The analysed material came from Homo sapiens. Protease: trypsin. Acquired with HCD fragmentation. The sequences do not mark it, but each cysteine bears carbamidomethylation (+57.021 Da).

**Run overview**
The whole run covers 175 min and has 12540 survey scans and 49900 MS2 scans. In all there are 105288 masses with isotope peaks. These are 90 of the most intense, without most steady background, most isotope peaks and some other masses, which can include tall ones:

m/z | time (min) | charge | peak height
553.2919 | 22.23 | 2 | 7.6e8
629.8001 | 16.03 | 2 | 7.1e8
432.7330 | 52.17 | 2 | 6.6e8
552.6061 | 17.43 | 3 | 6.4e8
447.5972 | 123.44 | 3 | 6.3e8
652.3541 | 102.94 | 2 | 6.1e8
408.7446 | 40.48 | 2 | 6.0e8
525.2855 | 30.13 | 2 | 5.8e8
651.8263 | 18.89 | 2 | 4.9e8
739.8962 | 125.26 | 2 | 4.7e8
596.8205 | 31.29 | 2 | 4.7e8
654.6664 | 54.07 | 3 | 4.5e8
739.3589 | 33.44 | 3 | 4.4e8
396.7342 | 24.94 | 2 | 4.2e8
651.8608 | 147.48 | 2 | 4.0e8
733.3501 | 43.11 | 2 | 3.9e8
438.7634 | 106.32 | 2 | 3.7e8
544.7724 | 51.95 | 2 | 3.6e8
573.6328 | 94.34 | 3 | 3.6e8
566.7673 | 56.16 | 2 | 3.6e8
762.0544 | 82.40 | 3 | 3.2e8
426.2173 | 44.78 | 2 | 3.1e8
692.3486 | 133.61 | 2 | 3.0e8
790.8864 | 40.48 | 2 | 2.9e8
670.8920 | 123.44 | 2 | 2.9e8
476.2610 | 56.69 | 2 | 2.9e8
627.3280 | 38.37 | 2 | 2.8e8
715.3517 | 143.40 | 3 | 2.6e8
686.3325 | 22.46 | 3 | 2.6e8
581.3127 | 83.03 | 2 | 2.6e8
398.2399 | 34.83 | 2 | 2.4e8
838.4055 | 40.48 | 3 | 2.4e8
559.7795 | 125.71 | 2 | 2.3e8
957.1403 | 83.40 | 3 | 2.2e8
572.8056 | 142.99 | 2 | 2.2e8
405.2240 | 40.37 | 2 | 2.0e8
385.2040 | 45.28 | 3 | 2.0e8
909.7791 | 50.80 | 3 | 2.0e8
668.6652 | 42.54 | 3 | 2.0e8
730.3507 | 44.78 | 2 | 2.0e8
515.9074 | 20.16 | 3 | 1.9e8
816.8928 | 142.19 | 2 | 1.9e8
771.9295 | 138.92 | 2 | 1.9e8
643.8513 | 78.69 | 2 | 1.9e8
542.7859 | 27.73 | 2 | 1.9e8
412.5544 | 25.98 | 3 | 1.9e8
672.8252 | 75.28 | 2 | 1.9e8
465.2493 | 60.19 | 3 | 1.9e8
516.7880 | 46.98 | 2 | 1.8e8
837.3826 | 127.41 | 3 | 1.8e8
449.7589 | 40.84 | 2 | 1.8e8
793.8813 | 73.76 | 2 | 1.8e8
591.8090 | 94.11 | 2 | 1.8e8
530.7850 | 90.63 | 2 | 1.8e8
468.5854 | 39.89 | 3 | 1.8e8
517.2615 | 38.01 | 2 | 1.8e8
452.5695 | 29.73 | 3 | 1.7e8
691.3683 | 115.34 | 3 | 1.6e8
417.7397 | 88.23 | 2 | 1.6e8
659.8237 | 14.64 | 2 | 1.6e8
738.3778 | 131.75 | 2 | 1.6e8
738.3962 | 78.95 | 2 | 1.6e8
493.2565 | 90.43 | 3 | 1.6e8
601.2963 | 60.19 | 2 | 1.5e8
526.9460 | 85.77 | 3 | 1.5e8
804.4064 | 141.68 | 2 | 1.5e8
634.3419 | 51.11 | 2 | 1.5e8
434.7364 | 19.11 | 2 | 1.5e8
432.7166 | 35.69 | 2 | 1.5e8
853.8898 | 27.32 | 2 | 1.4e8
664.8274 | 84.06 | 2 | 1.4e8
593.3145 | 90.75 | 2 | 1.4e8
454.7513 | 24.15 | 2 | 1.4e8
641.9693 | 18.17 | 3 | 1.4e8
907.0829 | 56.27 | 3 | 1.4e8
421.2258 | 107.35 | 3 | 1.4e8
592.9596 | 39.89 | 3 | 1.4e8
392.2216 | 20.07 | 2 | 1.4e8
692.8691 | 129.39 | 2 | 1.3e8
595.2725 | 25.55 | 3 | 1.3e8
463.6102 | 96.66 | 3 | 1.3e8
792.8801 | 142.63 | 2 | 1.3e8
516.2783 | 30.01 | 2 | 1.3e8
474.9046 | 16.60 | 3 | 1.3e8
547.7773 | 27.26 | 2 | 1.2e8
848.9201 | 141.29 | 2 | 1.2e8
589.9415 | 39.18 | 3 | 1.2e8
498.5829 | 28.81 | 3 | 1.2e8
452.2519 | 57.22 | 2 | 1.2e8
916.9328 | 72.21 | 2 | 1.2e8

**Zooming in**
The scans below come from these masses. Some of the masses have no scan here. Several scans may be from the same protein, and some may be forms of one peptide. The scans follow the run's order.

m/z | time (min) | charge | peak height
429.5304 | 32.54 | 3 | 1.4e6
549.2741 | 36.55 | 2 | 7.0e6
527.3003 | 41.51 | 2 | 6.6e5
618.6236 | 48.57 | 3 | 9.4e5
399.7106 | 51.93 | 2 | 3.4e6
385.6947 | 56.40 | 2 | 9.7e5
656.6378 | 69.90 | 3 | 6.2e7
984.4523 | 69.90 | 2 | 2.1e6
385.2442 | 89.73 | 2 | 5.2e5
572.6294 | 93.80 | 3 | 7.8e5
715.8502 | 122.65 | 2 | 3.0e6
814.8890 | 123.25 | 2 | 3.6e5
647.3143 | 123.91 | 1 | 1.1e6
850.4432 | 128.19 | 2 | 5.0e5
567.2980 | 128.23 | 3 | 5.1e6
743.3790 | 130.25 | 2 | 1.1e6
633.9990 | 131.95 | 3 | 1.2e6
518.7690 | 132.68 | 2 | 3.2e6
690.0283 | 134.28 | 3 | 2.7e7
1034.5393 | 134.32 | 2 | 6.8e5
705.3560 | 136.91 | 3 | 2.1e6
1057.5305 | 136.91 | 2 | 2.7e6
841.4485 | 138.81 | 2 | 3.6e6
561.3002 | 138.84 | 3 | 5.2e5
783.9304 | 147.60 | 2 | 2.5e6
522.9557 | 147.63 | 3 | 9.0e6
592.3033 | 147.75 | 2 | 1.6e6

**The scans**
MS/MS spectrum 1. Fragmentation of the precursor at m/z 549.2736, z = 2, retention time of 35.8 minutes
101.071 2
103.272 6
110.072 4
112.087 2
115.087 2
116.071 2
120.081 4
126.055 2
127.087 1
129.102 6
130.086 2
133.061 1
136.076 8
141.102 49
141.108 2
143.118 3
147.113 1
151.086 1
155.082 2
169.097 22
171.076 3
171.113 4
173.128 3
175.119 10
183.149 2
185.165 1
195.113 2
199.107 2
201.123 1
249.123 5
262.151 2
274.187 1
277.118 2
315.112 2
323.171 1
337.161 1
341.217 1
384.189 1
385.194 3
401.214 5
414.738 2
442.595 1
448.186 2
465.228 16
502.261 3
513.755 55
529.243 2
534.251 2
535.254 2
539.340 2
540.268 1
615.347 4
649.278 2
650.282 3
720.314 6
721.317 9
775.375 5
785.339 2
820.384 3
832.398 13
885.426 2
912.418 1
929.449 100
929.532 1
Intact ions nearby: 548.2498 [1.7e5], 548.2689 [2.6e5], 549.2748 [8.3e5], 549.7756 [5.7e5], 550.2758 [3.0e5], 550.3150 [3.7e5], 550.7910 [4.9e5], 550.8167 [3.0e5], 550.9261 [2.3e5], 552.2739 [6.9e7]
Fragment matches:
| m/z | ion |
|---|---|
| 175.119 | y1 |
| 401.214 | y3 |
| 502.261 | y4 |
| 615.347 | y5 |
| 775.375 | y6 |
| 832.398 | y7 |
| 929.449 | y8 |
| 465.228 | y8(2+) |
| 513.755 | y9(2+) |
| 169.097 | b2 |
| 323.171 | b4 |
| 384.189 | y3-NH3 |
| 912.418 | y8-NH3 |
| 151.086 | b2-H2O |
| 141.102 | a2 |
| 540.268 | prec-H2O(2+) |
| 127.087 | int PG-CO |
| 155.082 | int PG |
| 171.113 | int TP-CO |
| 195.113 | int PP |
| 199.107 | int TP |
| 315.112 | int PGC |
| 529.243 | int PGCLT |
| 112.087 | Imm-R-NH3 |
Potential peptides:
1. APPGCLTPER, almost certain, 99%
Protein: D-glutamate cyclase, mitochondrial (DGLUCY, Q7Z3D6)

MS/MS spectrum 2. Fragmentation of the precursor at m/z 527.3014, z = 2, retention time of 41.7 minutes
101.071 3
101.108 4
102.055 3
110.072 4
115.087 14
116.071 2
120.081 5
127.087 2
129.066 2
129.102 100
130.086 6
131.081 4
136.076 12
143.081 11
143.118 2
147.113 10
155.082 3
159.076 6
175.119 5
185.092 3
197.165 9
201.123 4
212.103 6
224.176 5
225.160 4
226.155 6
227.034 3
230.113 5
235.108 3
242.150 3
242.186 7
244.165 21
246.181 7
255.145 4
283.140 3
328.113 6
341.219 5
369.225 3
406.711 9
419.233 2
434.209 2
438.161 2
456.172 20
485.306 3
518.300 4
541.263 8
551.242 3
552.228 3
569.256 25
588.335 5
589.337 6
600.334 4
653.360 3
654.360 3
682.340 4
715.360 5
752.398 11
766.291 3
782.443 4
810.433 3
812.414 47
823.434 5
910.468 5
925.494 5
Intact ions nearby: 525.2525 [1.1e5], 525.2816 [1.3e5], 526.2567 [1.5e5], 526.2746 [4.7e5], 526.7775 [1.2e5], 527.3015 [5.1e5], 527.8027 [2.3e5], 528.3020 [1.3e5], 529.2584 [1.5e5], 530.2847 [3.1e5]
Fragment matches:
| m/z | ion |
|---|---|
| 147.113 | y1 |
| 244.165 | y2 |
| 485.306 | y4 |
| 600.334 | y5 |
| 715.360 | y6 |
| 812.414 | y7 |
| 406.711 | y7(2+) |
| 925.494 | y8 |
| 242.186 | b2 |
| 810.433 | b7 |
| 129.102 | y1-H2O |
| 130.086 | y1-NH3 |
| 226.155 | y2-H2O |
| 224.176 | b2-H2O |
| 225.160 | b2-NH3 |
| 101.108 | a1 |
| 782.443 | a7 |
| 518.300 | prec-H2O(2+) |
| 328.113 | int PDD |
| 456.172 | int PDDQ |
| 569.256 | int PDDQI |
| 101.071 | Imm-Q |
Potential peptides:
1. KLPDDQIPK, almost certain, 99%
Protein: ATP-dependent 6-phosphofructokinase, platelet type (PFKP, Q01813)

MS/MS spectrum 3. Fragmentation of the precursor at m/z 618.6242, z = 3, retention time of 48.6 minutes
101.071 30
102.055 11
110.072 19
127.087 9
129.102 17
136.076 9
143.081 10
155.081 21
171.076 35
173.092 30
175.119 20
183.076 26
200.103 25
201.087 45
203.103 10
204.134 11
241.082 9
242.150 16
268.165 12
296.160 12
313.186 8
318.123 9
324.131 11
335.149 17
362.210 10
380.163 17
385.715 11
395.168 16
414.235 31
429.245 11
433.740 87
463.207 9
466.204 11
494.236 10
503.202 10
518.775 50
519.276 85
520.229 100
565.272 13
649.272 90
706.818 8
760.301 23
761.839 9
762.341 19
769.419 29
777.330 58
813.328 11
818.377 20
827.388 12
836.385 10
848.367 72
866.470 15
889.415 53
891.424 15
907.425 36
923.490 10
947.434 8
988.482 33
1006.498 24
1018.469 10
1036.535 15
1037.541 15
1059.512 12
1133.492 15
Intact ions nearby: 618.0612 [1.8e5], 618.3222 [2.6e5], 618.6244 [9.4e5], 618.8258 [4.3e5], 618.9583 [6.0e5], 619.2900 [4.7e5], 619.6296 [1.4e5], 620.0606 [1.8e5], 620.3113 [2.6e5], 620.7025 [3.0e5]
Fragment matches:
| m/z | ion |
|---|---|
| 175.119 | y1 |
| 335.149 | y2 |
| 463.207 | y3 |
| 520.229 | y4 |
| 649.272 | y5 |
| 777.330 | y6 |
| 848.367 | y7 |
| 947.434 | y8 |
| 1018.469 | y9 |
| 1133.492 | y10 |
| 706.818 | y13(2+) |
| 827.388 | y15(2+) |
| 201.087 | b2 |
| 836.385 | b8 |
| 907.425 | b9 |
| 1006.498 | b10 |
| 318.123 | y2-NH3 |
| 503.202 | y4-NH3 |
| 760.301 | y6-NH3 |
| 380.163 | y6-H2O(2+) |
| 761.839 | y14-H2O(2+) |
| 762.341 | y14-NH3(2+) |
| 183.076 | b2-H2O |
| 296.160 | b3-H2O |
| 818.377 | b8-H2O |
| 889.415 | b9-H2O |
| 988.482 | b10-H2O |
| 1059.512 | b11-H2O |
| 102.055 | a1 |
| 173.092 | a2 |
| 143.081 | int AA |
| 200.103 | int QA |
| 242.150 | int IQ |
| 313.186 | int AIQ |
| 324.131 | int AHD |
| 395.168 | int AAHD |
| 101.071 | Imm-Q |
| 110.072 | Imm-H |
Potential peptides:
1. EAIQAAHDAVAQEGQCR, almost certain, 99%
Protein: Ubiquitin carboxyl-terminal hydrolase isozyme L1 (UCHL1, P09936)

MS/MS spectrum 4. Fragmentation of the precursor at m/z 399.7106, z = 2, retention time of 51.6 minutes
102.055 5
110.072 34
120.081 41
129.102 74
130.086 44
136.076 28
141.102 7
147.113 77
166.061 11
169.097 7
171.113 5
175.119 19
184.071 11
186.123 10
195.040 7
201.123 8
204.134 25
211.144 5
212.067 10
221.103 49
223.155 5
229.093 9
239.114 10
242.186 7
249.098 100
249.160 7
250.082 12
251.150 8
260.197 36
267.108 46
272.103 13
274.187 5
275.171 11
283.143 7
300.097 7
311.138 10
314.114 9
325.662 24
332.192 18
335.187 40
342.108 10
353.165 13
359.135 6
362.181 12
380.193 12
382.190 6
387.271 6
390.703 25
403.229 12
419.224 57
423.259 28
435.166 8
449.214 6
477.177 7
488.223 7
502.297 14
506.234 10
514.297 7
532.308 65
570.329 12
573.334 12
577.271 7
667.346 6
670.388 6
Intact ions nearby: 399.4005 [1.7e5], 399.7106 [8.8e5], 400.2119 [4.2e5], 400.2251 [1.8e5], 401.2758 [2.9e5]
Fragment matches:
| m/z | ion |
|---|---|
| 147.113 | y1 |
| 204.134 | y2 |
| 275.171 | y3 |
| 332.192 | y4 |
| 419.224 | y5 |
| 532.308 | y6 |
| 335.187 | y7(2+) |
| 267.108 | b2 |
| 380.193 | b3 |
| 129.102 | y1-H2O |
| 130.086 | y1-NH3 |
| 186.123 | y2-H2O |
| 514.297 | y6-H2O |
| 249.098 | b2-H2O |
| 362.181 | b3-H2O |
| 449.214 | b4-H2O |
| 506.234 | b5-H2O |
| 577.271 | b6-H2O |
| 102.055 | a1 |
| 239.114 | a2 |
| 390.703 | prec-H2O(2+) |
| 201.123 | int LS |
| 223.155 | int HL-CO |
| 251.150 | int HL |
| 110.072 | Imm-H |
Potential peptides:
1. EHLSGAGK, highly likely, 90%
Protein: ATP-dependent 6-phosphofructokinase, platelet type (PFKP, Q01813)

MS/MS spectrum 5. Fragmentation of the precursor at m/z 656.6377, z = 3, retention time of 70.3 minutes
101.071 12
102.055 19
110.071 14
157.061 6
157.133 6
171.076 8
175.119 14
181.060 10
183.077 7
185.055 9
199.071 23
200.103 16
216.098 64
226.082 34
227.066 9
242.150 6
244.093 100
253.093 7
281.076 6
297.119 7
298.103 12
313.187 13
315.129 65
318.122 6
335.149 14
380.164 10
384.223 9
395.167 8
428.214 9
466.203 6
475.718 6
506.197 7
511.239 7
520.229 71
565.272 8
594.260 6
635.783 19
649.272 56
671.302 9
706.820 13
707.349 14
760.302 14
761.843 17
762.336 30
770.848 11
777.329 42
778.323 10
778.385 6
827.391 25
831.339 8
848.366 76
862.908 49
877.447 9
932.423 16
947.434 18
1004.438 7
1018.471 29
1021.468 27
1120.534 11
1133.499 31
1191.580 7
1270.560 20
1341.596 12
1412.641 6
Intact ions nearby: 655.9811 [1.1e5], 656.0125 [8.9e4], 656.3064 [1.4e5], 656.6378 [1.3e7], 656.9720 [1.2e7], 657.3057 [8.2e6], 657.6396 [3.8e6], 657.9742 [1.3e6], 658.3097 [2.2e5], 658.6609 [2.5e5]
Against scan 3, the neutral mass is about 114.04 Da heavier. Shared peaks include that scan's y5, y6, y7, y8, y9, y10, y13(2+) and y15(2+). Shifted by that mass: scan 3's b2 to 315.129 (b3 here), b9 to 1021.468 (b10 here), b10 to 1120.534 (b11 here).
Fragment matches:
| m/z | ion |
|---|---|
| 175.119 | y1 |
| 335.149 | y2 |
| 520.229 | y4 |
| 649.272 | y5 |
| 777.329 | y6 |
| 848.366 | y7 |
| 947.434 | y8 |
| 1018.471 | y9 |
| 1133.499 | y10 |
| 1270.560 | y11 |
| 635.783 | y11(2+) |
| 1341.596 | y12 |
| 671.302 | y12(2+) |
| 1412.641 | y13 |
| 706.820 | y13(2+) |
| 770.848 | y14(2+) |
| 827.391 | y15(2+) |
| 862.908 | y16(2+) |
| 244.093 | b2 |
| 315.129 | b3 |
| 428.214 | b4 |
| 475.718 | b9(2+) |
| 1021.468 | b10 |
| 511.239 | b10(2+) |
| 1120.534 | b11 |
| 1191.580 | b12 |
| 318.122 | y2-NH3 |
| 760.302 | y6-NH3 |
| 380.164 | y6-H2O(2+) |
| 831.339 | y7-NH3 |
| 761.843 | y14-H2O(2+) |
| 762.336 | y14-NH3(2+) |
| 226.082 | b2-H2O |
| 227.066 | b2-NH3 |
| 297.119 | b3-H2O |
| 298.103 | b3-NH3 |
| 932.423 | b9-H2O |
| 1004.438 | b10-NH3 |
| 216.098 | a2 |
| 200.103 | int QA |
| 242.150 | int IQ |
| 253.093 | int HD |
| 313.187 | int AIQ |
| 384.223 | int AIQA |
| 395.167 | int AAHD |
| 101.071 | Imm-Q |
| 102.055 | Imm-E |
| 110.071 | Imm-H |
Potential peptides:
1. NEAIQAAHDAVAQEGQCR, almost certain, 99%
Protein: Ubiquitin carboxyl-terminal hydrolase isozyme L1 (UCHL1, P09936)

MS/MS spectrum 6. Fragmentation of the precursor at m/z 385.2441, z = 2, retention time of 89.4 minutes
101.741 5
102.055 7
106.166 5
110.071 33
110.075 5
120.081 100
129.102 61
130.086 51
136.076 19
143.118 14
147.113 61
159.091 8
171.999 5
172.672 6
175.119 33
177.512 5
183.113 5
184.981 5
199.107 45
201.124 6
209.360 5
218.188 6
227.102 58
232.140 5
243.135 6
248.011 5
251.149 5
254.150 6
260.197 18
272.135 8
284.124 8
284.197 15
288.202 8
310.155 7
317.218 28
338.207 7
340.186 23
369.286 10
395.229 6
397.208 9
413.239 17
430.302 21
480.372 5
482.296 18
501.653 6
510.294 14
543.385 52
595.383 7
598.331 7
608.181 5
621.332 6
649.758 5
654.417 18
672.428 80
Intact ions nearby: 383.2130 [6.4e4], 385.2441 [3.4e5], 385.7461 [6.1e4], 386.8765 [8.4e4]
Fragment matches:
| m/z | ion |
|---|---|
| 147.113 | y1 |
| 260.197 | y2 |
| 317.218 | y3 |
| 430.302 | y4 |
| 543.385 | y5 |
| 672.428 | y6 |
| 227.102 | b2 |
| 340.186 | b3 |
| 510.294 | b5 |
| 129.102 | y1-H2O |
| 130.086 | y1-NH3 |
| 654.417 | y6-H2O |
| 199.107 | a2 |
| 482.296 | a5 |
| 243.135 | int EL |
| 284.197 | int LLG |
| 413.239 | int ELLG |
| 102.055 | Imm-E |
Potential peptides:
1. PELLGIK, almost certain, 99%
Protein: D-glutamate cyclase, mitochondrial (DGLUCY, Q7Z3D6)

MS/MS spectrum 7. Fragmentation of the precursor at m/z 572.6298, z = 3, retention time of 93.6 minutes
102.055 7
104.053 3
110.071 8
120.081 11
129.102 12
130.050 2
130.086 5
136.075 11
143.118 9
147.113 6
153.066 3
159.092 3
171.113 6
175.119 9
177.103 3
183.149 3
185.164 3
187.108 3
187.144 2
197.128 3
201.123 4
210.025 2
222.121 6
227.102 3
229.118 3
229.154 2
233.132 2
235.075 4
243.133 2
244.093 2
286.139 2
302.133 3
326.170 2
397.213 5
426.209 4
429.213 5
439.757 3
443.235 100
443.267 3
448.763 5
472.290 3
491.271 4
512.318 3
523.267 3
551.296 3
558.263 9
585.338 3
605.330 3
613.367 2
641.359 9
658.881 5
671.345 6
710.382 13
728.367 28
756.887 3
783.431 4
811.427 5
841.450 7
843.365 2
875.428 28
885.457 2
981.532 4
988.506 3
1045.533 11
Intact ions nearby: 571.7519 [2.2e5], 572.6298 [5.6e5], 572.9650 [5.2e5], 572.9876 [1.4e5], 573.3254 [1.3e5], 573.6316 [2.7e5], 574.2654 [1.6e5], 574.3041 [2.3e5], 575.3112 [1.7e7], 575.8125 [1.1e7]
Fragment matches:
| m/z | ion |
|---|---|
| 175.119 | y1 |
| 443.235 | y4 |
| 222.121 | y4(2+) |
| 558.263 | y5 |
| 671.345 | y6 |
| 728.367 | y7 |
| 841.450 | y8 |
| 512.318 | b4 |
| 641.359 | b5 |
| 875.428 | b7 |
| 988.506 | b8 |
| 1045.533 | b9 |
| 523.267 | b9(2+) |
| 426.209 | y4-NH3 |
| 710.382 | b6-H2O |
| 811.427 | b7-CH4SO |
| 429.213 | b7-H2O(2+) |
| 981.532 | b9-CH4SO |
| 613.367 | a5 |
| 551.296 | prec-CH4SO(3+) |
| 143.118 | int IG-CO |
| 171.113 | int IG |
| 201.123 | int ID-CO |
| 229.118 | int ID |
| 235.075 | int SM[Oxidation] |
| 243.133 | int EL |
| 286.139 | int GID |
| 326.170 | int IDP |
| 102.055 | Imm-E |
| 104.053 | Imm-M |
Potential peptides:
1. IRELESM[Oxidation]IGIDPGNR, almost certain, 99%
Protein: D-glutamate cyclase, mitochondrial (DGLUCY, Q7Z3D6)

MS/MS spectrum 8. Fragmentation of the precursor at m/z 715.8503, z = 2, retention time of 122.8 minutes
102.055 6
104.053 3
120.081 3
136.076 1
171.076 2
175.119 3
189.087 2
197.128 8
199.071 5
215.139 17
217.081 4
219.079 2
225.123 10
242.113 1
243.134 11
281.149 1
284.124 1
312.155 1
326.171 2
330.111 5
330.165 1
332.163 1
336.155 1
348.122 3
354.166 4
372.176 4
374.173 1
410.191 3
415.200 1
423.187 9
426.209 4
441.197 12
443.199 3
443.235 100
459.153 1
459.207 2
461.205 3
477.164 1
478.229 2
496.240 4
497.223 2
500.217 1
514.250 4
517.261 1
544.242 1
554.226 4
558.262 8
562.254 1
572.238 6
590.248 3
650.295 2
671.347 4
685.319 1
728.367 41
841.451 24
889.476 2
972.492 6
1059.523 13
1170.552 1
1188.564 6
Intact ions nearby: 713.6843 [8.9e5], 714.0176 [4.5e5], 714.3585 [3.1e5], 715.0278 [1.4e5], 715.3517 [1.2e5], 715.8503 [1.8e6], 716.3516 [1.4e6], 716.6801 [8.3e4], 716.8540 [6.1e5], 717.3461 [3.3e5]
Compared with scan 7, the neutral mass is about 285.18 Da lighter. Recurring here: scan 7's y1, y4, y5, y6, y7 and y8. Moved by the same mass: scan 7's b7 to 590.248 (b5 here).
Fragment matches:
| m/z | ion |
|---|---|
| 175.119 | y1 |
| 443.235 | y4 |
| 558.262 | y5 |
| 671.347 | y6 |
| 728.367 | y7 |
| 841.451 | y8 |
| 972.492 | y9 |
| 1059.523 | y10 |
| 1188.564 | y11 |
| 243.134 | b2 |
| 372.176 | b3 |
| 459.207 | b4 |
| 590.248 | b5 |
| 426.209 | y4-NH3 |
| 1170.552 | y11-H2O |
| 225.123 | b2-H2O |
| 354.166 | b3-H2O |
| 441.197 | b4-H2O |
| 572.238 | b5-H2O |
| 685.319 | b6-H2O |
| 102.055 | a1 |
| 215.139 | a2 |
| 562.254 | a5 |
| 189.087 | int ES-CO |
| 199.071 | int ES-H2O |
| 217.081 | int ES |
| 219.079 | int SM |
| 312.155 | int LES-H2O |
| 326.171 | int IDP |
| 330.111 | int ESM-H2O |
| 330.165 | int LES |
| 332.163 | int SMI |
| 348.122 | int ESM |
| 461.205 | int LESM |
| 104.053 | Imm-M |
Potential peptides:
1. ELESMIGIDPGNR, almost certain, 99%
Protein: D-glutamate cyclase, mitochondrial (DGLUCY, Q7Z3D6)

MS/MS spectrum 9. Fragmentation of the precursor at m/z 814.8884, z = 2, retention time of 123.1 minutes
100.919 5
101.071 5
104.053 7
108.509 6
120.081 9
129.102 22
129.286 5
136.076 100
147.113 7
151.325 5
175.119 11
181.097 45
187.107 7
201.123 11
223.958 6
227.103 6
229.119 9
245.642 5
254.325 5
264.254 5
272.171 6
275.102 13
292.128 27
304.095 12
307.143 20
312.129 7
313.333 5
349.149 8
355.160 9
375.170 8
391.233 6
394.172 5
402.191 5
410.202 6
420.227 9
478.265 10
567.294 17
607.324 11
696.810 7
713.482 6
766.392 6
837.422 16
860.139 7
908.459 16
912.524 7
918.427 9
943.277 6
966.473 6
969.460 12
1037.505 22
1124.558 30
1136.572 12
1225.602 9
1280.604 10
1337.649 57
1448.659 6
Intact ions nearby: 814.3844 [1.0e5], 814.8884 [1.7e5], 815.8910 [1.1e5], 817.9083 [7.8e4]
Fragment matches:
| m/z | ion |
|---|---|
| 147.113 | y1 |
| 307.143 | y2 |
| 420.227 | y3 |
| 567.294 | y4 |
| 766.392 | y6 |
| 837.422 | y7 |
| 908.459 | y8 |
| 1037.505 | y9 |
| 1136.572 | y10 |
| 1337.649 | y13 |
| 292.128 | b2 |
| 349.149 | b3 |
| 129.102 | y1-H2O |
| 275.102 | b2-NH3 |
| 187.107 | int SV |
| 201.123 | int VE-CO |
| 229.119 | int VE |
| 101.071 | Imm-Q |
| 120.081 | Imm-F |
| 136.076 | Imm-Y |
Potential peptides:
1. YQGGSVEAAQAFLCK, almost certain, 99%
Protein: D-glutamate cyclase, mitochondrial (DGLUCY, Q7Z3D6)

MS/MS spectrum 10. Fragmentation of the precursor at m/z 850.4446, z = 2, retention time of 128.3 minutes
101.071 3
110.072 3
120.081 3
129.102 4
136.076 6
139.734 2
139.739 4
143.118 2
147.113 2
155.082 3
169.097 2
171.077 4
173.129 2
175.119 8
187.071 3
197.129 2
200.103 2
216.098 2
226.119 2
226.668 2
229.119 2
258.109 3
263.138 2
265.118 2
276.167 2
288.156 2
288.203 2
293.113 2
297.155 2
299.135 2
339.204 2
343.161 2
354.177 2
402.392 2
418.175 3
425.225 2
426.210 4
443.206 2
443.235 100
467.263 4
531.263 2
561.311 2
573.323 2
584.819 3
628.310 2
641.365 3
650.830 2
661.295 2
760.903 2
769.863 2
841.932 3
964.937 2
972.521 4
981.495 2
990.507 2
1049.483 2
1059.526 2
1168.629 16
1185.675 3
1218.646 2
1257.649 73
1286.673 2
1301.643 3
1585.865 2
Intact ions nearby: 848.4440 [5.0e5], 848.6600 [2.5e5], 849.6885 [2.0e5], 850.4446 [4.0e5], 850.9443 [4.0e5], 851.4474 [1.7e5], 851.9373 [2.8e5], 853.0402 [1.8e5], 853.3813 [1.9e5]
Relative to scan 7, the neutral mass is about 15.99 Da lighter. The peaks in common include that scan's b5, y1 and y4. Shifted by that mass: that scan's b8 to 972.521.
Fragment matches:
| m/z | ion |
|---|---|
| 175.119 | y1 |
| 443.235 | y4 |
| 1059.526 | y10 |
| 1301.643 | y12 |
| 641.365 | b5 |
| 972.521 | b8 |
| 1257.649 | b11 |
| 425.225 | y4-H2O |
| 426.210 | y4-NH3 |
| 841.932 | prec-NH3(2+) |
| 155.082 | int PG |
| 229.119 | int ID |
Potential peptides:
1. IRELESMIGIDPGNR, highly likely, 90%
Protein: D-glutamate cyclase, mitochondrial (DGLUCY, Q7Z3D6)

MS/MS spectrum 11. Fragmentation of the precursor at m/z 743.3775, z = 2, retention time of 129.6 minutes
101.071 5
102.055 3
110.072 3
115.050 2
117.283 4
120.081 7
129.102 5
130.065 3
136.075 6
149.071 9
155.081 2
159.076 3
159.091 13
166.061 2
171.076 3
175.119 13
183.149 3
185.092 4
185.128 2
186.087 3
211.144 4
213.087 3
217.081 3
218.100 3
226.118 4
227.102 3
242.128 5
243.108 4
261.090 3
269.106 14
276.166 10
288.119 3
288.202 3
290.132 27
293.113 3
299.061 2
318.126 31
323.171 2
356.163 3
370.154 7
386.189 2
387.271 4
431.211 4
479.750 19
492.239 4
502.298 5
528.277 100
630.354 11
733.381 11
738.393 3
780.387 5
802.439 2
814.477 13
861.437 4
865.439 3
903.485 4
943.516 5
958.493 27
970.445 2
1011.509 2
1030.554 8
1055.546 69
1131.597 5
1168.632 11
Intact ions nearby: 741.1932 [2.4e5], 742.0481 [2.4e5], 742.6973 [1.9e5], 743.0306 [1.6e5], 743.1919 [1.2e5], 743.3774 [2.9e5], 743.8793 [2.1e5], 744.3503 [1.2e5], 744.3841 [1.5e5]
Fragment matches:
| m/z | ion |
|---|---|
| 175.119 | y1 |
| 276.166 | y2 |
| 492.239 | y4 |
| 733.381 | y7 |
| 861.437 | y8 |
| 958.493 | y9 |
| 479.750 | y9(2+) |
| 1055.546 | y10 |
| 528.277 | y10(2+) |
| 1168.632 | y11 |
| 318.126 | b2 |
| 431.211 | b3 |
| 290.132 | a2 |
| 183.149 | int LP-CO |
| 185.128 | int AI |
| 186.087 | int QG |
| 211.144 | int LP |
| 217.081 | int SE |
| 226.118 | int PQ |
| 323.171 | int PPQ |
| 101.071 | Imm-Q |
| 102.055 | Imm-E |
| 159.091 | Imm-W |
Potential peptides:
1. WMLPPQGAISETR, almost certain, 99%
Protein: D-glutamate cyclase, mitochondrial (DGLUCY, Q7Z3D6)

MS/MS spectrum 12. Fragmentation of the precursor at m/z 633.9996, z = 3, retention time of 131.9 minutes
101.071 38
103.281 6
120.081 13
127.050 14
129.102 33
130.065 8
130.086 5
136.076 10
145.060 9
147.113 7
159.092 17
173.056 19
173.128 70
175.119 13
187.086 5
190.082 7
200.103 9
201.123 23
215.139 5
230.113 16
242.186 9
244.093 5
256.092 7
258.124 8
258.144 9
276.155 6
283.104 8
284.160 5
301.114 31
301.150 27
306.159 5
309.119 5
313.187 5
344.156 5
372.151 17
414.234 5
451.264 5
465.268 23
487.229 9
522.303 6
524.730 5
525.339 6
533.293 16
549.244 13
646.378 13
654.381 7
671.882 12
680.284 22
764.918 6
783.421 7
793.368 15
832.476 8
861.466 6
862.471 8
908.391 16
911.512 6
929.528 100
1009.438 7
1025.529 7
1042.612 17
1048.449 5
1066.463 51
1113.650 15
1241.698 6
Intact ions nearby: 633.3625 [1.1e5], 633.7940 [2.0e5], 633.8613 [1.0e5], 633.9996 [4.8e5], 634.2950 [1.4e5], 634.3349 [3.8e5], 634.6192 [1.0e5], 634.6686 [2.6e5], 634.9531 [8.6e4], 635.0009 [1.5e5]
Fragment matches:
| m/z | ion |
|---|---|
| 147.113 | y1 |
| 276.155 | y2 |
| 533.293 | y4 |
| 646.378 | y5 |
| 832.476 | y7 |
| 929.528 | y8 |
| 465.268 | y8(2+) |
| 1042.612 | y9 |
| 1113.650 | y10 |
| 1241.698 | y11 |
| 671.882 | y12(2+) |
| 764.918 | y13(2+) |
| 173.056 | b2 |
| 301.114 | b3 |
| 372.151 | b4 |
| 129.102 | y1-H2O |
| 130.086 | y1-NH3 |
| 258.144 | y2-H2O |
| 911.512 | y8-H2O |
| 283.104 | b3-H2O |
| 145.060 | a2 |
| 344.156 | a4 |
| 284.160 | int PSV |
| 301.150 | int TQA |
| 313.187 | int QAL |
| 414.234 | int TQAL |
| 487.229 | int QAWT |
| 525.339 | int PSVIK |
| 654.381 | int PSVIKE |
| 101.071 | Imm-Q |
| 159.092 | Imm-W |
Potential peptides:
1. GDQAWTQALPSVIKEEK, almost certain, 99%
Protein: D-glutamate cyclase, mitochondrial (DGLUCY, Q7Z3D6)

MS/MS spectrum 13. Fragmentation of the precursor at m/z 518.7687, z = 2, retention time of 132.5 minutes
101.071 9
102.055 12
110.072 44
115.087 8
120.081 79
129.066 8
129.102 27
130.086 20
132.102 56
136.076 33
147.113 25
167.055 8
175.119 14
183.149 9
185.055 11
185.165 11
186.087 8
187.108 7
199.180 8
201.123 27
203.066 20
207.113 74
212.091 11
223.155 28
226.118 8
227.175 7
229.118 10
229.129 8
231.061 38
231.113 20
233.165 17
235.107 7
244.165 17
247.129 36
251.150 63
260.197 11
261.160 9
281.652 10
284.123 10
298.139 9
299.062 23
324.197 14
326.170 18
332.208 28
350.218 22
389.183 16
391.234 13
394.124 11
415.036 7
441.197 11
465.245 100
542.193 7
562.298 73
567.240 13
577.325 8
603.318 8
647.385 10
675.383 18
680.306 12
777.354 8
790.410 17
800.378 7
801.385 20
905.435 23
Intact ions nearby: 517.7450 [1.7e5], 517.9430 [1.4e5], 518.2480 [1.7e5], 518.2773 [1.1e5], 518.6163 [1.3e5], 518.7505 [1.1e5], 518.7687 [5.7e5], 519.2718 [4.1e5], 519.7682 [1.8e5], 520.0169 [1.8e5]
Fragment matches:
| m/z | ion |
|---|---|
| 132.102 | y1 |
| 247.129 | y2 |
| 251.150 | b2 |
| 350.218 | b3 |
| 465.245 | b4 |
| 562.298 | b5 |
| 281.652 | b5(2+) |
| 675.383 | b6 |
| 790.410 | b7 |
| 905.435 | b8 |
| 229.118 | y2-H2O |
| 332.208 | b3-H2O |
| 223.155 | a2 |
| 647.385 | a6 |
| 326.170 | int DPI |
| 441.197 | int DPID |
| 110.072 | Imm-H |
Potential peptides:
1. HLVDPIDDL, almost certain, 99%
Protein: D-glutamate cyclase, mitochondrial (DGLUCY, Q7Z3D6)

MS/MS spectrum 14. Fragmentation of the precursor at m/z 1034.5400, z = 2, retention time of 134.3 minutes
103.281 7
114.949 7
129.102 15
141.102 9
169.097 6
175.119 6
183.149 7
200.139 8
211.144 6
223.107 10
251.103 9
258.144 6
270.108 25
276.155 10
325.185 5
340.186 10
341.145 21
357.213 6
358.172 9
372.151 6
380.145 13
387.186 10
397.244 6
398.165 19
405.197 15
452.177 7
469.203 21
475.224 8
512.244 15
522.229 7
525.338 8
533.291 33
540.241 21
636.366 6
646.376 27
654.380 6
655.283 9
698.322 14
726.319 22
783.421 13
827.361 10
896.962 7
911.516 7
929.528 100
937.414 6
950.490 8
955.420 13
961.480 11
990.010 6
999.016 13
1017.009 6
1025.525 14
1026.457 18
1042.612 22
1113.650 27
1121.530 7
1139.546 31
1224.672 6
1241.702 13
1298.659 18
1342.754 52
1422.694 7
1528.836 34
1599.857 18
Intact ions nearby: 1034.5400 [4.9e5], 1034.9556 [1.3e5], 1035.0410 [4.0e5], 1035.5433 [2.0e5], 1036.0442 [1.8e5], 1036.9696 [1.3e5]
Relative to scan 12, the neutral mass is about 168.09 Da heavier. Shared peaks include scan 12's y2, y4, y5, y8, y9, y10 and y11. Moved by the same mass: scan 12's b2 to 341.145 (b4 here), b3 to 469.203 (b5 here), b4 to 540.241 (b6 here).
Fragment matches:
| m/z | ion |
|---|---|
| 276.155 | y2 |
| 405.197 | y3 |
| 533.291 | y4 |
| 646.376 | y5 |
| 929.528 | y8 |
| 1042.612 | y9 |
| 1113.650 | y10 |
| 1241.702 | y11 |
| 1342.754 | y12 |
| 1528.836 | y13 |
| 1599.857 | y14 |
| 950.490 | y17(2+) |
| 999.016 | y18(2+) |
| 169.097 | b2 |
| 341.145 | b4 |
| 469.203 | b5 |
| 540.241 | b6 |
| 726.319 | b7 |
| 827.361 | b8 |
| 955.420 | b9 |
| 1026.457 | b10 |
| 1139.546 | b11 |
| 1422.694 | b14 |
| 896.962 | b17(2+) |
| 961.480 | b18(2+) |
| 129.102 | y1-H2O |
| 258.144 | y2-H2O |
| 387.186 | y3-H2O |
| 911.516 | y8-H2O |
| 1224.672 | y11-NH3 |
| 990.010 | y18-H2O(2+) |
| 452.177 | b5-NH3 |
| 522.229 | b6-H2O |
| 937.414 | b9-H2O |
| 1121.530 | b11-H2O |
| 141.102 | a2 |
| 512.244 | a6 |
| 698.322 | a7 |
| 1025.525 | prec-H2O(2+) |
| 183.149 | int LP-CO |
| 211.144 | int LP |
| 270.108 | int PGD |
| 372.151 | int GDQA |
| 397.244 | int LPSV |
| 398.165 | int PGDQ |
| 525.338 | int PSVIK |
| 654.380 | int PSVIKE |
| 655.283 | int PGDQAW |
Potential peptides:
1. APGDQAWTQALPSVIKEEK, almost certain, 99%
Protein: D-glutamate cyclase, mitochondrial (DGLUCY, Q7Z3D6)

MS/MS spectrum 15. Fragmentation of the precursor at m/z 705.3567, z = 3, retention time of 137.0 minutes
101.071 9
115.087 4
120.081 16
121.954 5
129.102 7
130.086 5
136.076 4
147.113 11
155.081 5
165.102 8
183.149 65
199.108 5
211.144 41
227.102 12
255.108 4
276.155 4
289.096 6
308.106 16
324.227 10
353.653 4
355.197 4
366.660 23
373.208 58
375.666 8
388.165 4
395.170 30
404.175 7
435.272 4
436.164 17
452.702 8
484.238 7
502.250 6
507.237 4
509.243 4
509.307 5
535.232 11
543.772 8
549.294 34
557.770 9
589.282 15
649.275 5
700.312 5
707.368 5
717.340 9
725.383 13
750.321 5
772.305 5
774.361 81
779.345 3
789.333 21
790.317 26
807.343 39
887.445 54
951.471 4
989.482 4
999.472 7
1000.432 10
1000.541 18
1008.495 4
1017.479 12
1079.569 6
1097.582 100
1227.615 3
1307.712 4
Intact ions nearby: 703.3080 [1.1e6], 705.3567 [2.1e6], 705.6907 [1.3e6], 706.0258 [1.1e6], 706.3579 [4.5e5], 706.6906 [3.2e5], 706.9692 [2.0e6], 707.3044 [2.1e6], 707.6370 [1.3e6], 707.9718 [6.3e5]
Fragment matches:
| m/z | ion |
|---|---|
| 147.113 | y1 |
| 276.155 | y2 |
| 373.208 | y3 |
| 502.250 | y4 |
| 589.282 | y5 |
| 717.340 | y6 |
| 774.361 | y7 |
| 887.445 | y8 |
| 1097.582 | y10 |
| 549.294 | y10(2+) |
| 1307.712 | y12 |
| 308.106 | b2 |
| 436.164 | b3 |
| 535.232 | b4 |
| 649.275 | b5 |
| 750.321 | b6 |
| 807.343 | b7 |
| 1017.479 | b9 |
| 1227.615 | b11 |
| 129.102 | y1-H2O |
| 130.086 | y1-NH3 |
| 355.197 | y3-H2O |
| 484.238 | y4-H2O |
| 700.312 | y6-NH3 |
| 1079.569 | y10-H2O |
| 789.333 | b7-H2O |
| 790.317 | b7-NH3 |
| 999.472 | b9-H2O |
| 507.237 | a4 |
| 779.345 | a7 |
| 989.482 | a9 |
| 155.081 | int GP |
| 183.149 | int PL-CO |
| 199.108 | int EP-CO |
| 211.144 | int PL |
| 227.102 | int EP |
| 289.096 | int CQ |
| 324.227 | int LPL |
| 388.165 | int CQV |
| 509.307 | int PLLGQ |
| 101.071 | Imm-Q |
| 120.081 | Imm-F |
Potential peptides:
1. FCQVNTGPLPLLGQSEPEK, almost certain, 99%
Protein: D-glutamate cyclase, mitochondrial (DGLUCY, Q7Z3D6)

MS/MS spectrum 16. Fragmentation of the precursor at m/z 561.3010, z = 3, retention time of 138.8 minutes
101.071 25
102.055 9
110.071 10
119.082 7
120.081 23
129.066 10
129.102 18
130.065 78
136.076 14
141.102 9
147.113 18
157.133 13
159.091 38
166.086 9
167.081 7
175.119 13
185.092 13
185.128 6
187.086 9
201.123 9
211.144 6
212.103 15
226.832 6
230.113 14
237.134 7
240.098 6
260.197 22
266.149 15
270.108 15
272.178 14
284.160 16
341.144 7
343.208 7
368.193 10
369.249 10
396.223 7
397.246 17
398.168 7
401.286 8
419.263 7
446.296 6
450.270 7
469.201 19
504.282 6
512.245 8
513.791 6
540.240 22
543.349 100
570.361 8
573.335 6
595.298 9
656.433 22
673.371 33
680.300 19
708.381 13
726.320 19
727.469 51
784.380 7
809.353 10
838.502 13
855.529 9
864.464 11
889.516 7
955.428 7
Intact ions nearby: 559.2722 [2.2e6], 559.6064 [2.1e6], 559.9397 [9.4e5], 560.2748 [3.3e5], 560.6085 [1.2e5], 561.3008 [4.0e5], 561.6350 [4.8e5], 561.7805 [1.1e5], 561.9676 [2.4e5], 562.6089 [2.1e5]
Relative to scan 14, the neutral mass is about 386.18 Da lighter. The peaks in common include that scan's b4, b5, b6, b7 and b9. Moved by the same mass: scan 14's y4 to 147.113 (y1 here), y5 to 260.197 (y2 here), y8 to 543.349 (y5 here), y9 to 656.433 (y6 here), y10 to 727.469 (y7 here).
Fragment matches:
| m/z | ion |
|---|---|
| 147.113 | y1 |
| 260.197 | y2 |
| 446.296 | y4 |
| 543.349 | y5 |
| 272.178 | y5(2+) |
| 656.433 | y6 |
| 727.469 | y7 |
| 855.529 | y8 |
| 341.144 | b4 |
| 469.201 | b5 |
| 540.240 | b6 |
| 726.320 | b7 |
| 955.428 | b9 |
| 129.102 | y1-H2O |
| 838.502 | y8-NH3 |
| 419.263 | y8-H2O(2+) |
| 809.353 | b8-H2O |
| 141.102 | a2 |
| 512.245 | a6 |
| 157.133 | int AL-CO |
| 167.081 | int PS-H2O |
| 185.092 | int PS |
| 185.128 | int AL |
| 211.144 | int LP |
| 212.103 | int TQ-H2O |
| 230.113 | int TQ |
| 266.149 | int PSV-H2O |
| 270.108 | int PGD |
| 284.160 | int PSV |
| 397.246 | int LPSV |
| 398.168 | int PGDQ |
| 101.071 | Imm-Q |
| 159.091 | Imm-W |
Potential peptides:
1. APGDQAWTQALPSVIK, almost certain, 99%
Protein: D-glutamate cyclase, mitochondrial (DGLUCY, Q7Z3D6)

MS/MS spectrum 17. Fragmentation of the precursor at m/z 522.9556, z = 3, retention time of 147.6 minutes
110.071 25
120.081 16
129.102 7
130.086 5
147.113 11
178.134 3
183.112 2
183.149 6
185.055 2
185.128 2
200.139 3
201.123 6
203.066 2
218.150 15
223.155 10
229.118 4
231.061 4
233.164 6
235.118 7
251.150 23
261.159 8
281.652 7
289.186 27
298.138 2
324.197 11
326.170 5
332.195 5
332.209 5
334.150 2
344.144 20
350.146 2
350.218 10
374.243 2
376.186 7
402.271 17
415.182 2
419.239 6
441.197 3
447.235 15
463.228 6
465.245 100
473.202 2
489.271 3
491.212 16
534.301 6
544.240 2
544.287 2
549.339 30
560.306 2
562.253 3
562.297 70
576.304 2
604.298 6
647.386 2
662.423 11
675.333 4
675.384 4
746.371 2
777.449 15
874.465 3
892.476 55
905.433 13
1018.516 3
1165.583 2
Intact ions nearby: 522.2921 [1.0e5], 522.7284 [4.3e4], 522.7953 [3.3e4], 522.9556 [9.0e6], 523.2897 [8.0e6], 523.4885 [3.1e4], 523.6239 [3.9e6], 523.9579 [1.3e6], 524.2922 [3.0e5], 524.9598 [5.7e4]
Relative to scan 13, this peptide measures about 530.32 Da heavier. The peaks in common include scan 13's b2, b3, b4, b5, b5(2+), b6 and b8. Moved by the same mass: scan 13's y1 to 662.423 (y6 here), y2 to 777.449 (y7 here).
Fragment matches:
| m/z | ion |
|---|---|
| 147.113 | y1 |
| 218.150 | y2 |
| 289.186 | y3 |
| 402.271 | y4 |
| 549.339 | y5 |
| 662.423 | y6 |
| 777.449 | y7 |
| 892.476 | y8 |
| 251.150 | b2 |
| 350.218 | b3 |
| 465.245 | b4 |
| 562.297 | b5 |
| 281.652 | b5(2+) |
| 675.384 | b6 |
| 905.433 | b8 |
| 1018.516 | b9 |
| 1165.583 | b10 |
| 129.102 | y1-H2O |
| 130.086 | y1-NH3 |
| 200.139 | y2-H2O |
| 201.123 | y2-NH3 |
| 874.465 | y8-H2O |
| 332.209 | b3-H2O |
| 447.235 | b4-H2O |
| 544.287 | b5-H2O |
| 223.155 | a2 |
| 534.301 | a5 |
| 647.386 | a6 |
| 185.128 | int LA |
| 203.066 | int DD-CO |
| 229.118 | int ID |
| 231.061 | int DD |
| 233.164 | int LF-CO |
| 261.159 | int LF |
| 326.170 | int DPI |
| 332.195 | int FLA |
| 344.144 | int IDD |
| 374.243 | int LFL |
| 376.186 | int DLF |
| 441.197 | int DPID |
| 489.271 | int DLFL |
| 491.212 | int DDLF |
| 110.071 | Imm-H |
| 120.081 | Imm-F |
Potential peptides:
1. HLVDPIDDLFLAAK, almost certain, 99%
Protein: D-glutamate cyclase, mitochondrial (DGLUCY, Q7Z3D6)

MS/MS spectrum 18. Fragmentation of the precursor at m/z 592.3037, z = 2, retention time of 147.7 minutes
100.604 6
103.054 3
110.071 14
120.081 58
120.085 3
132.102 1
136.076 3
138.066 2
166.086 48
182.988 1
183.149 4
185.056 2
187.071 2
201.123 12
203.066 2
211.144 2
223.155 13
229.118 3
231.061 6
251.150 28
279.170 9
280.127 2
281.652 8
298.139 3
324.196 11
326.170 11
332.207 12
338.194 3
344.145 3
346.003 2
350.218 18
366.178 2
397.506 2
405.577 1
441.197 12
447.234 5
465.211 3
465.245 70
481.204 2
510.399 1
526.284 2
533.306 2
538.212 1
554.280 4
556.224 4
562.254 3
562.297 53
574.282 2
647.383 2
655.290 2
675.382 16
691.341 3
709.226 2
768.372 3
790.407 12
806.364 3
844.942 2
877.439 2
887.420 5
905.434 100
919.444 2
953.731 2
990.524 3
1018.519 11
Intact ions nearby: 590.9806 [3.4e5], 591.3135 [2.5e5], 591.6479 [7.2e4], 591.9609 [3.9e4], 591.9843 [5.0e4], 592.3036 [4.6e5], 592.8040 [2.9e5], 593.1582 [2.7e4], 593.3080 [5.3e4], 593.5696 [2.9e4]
Relative to scan 13, this peptide measures about 147.07 Da heavier. Recurring here: that scan's b2, b3, b4, b5, b5(2+), b6, b7 and b8. Shifted by that mass: that scan's y1 to 279.170 (y2 here).
Fragment matches:
| m/z | ion |
|---|---|
| 166.086 | y1 |
| 279.170 | y2 |
| 251.150 | b2 |
| 350.218 | b3 |
| 465.245 | b4 |
| 562.297 | b5 |
| 281.652 | b5(2+) |
| 675.382 | b6 |
| 338.194 | b6(2+) |
| 790.407 | b7 |
| 905.434 | b8 |
| 1018.519 | b9 |
| 332.207 | b3-H2O |
| 447.234 | b4-H2O |
| 887.420 | b8-H2O |
| 223.155 | a2 |
| 647.383 | a6 |
| 877.439 | a8 |
| 990.524 | a9 |
| 183.149 | int PI-CO |
| 201.123 | int ID-CO |
| 203.066 | int DD-CO |
| 211.144 | int PI |
| 229.118 | int ID |
| 231.061 | int DD |
| 326.170 | int DPI |
| 344.145 | int IDD |
| 441.197 | int DPID |
| 554.280 | int PIDDL |
| 110.071 | Imm-H |
| 120.081 | Imm-F |
Potential peptides:
1. HLVDPIDDLF, almost certain, 99%
Protein: D-glutamate cyclase, mitochondrial (DGLUCY, Q7Z3D6)

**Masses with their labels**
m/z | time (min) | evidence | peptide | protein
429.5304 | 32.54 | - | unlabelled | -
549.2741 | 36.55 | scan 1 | APPGCLTPER | DGLUCY
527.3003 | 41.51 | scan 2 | KLPDDQIPK | PFKP
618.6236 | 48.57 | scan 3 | EAIQAAHDAVAQEGQCR | UCHL1
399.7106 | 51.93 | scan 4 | EHLSGAGK | PFKP
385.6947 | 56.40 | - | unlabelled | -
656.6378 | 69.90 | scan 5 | NEAIQAAHDAVAQEGQCR | UCHL1
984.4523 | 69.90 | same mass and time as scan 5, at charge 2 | NEAIQAAHDAVAQEGQCR | UCHL1
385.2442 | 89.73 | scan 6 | PELLGIK | DGLUCY
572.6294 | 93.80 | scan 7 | IRELESM[Oxidation]IGIDPGNR | DGLUCY
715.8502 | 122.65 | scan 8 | ELESMIGIDPGNR | DGLUCY
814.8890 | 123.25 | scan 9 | YQGGSVEAAQAFLCK | DGLUCY
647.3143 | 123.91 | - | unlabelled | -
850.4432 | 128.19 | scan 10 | IRELESMIGIDPGNR | DGLUCY
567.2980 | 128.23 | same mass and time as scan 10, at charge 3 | IRELESMIGIDPGNR | DGLUCY
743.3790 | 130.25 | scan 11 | WMLPPQGAISETR | DGLUCY
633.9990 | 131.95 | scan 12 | GDQAWTQALPSVIKEEK | DGLUCY
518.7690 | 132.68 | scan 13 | HLVDPIDDL | DGLUCY
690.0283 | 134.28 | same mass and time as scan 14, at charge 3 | APGDQAWTQALPSVIKEEK | DGLUCY
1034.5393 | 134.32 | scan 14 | APGDQAWTQALPSVIKEEK | DGLUCY
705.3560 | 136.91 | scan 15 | FCQVNTGPLPLLGQSEPEK | DGLUCY
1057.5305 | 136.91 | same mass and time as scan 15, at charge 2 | FCQVNTGPLPLLGQSEPEK | DGLUCY
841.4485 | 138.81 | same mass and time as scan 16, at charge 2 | APGDQAWTQALPSVIK | DGLUCY
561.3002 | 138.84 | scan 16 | APGDQAWTQALPSVIK | DGLUCY
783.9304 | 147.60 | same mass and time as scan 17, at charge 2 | HLVDPIDDLFLAAK | DGLUCY
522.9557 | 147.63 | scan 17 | HLVDPIDDLFLAAK | DGLUCY
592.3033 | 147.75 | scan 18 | HLVDPIDDLF | DGLUCY

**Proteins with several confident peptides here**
- Scans 1, 6, 7, 8, 9, 10, 11, 12, 13, 14, 15, 16, 17 and 18: 13 peptides of D-glutamate cyclase, mitochondrial (DGLUCY, Q7Z3D6). These scans cover residues 55-86, 197-203, 261-270, 295-309, 405-419, 455-468 and 552-570 of its 616 residues.
- Scans 2 and 4: 2 peptides of ATP-dependent 6-phosphofructokinase, platelet type (PFKP, Q01813). These scans cover residues 18-25 and 400-408 of its 784 residues.
- Scans 3 and 5: 2 peptides of Ubiquitin carboxyl-terminal hydrolase isozyme L1 (UCHL1, P09936). These scans cover residues 136-153 of its 223 residues.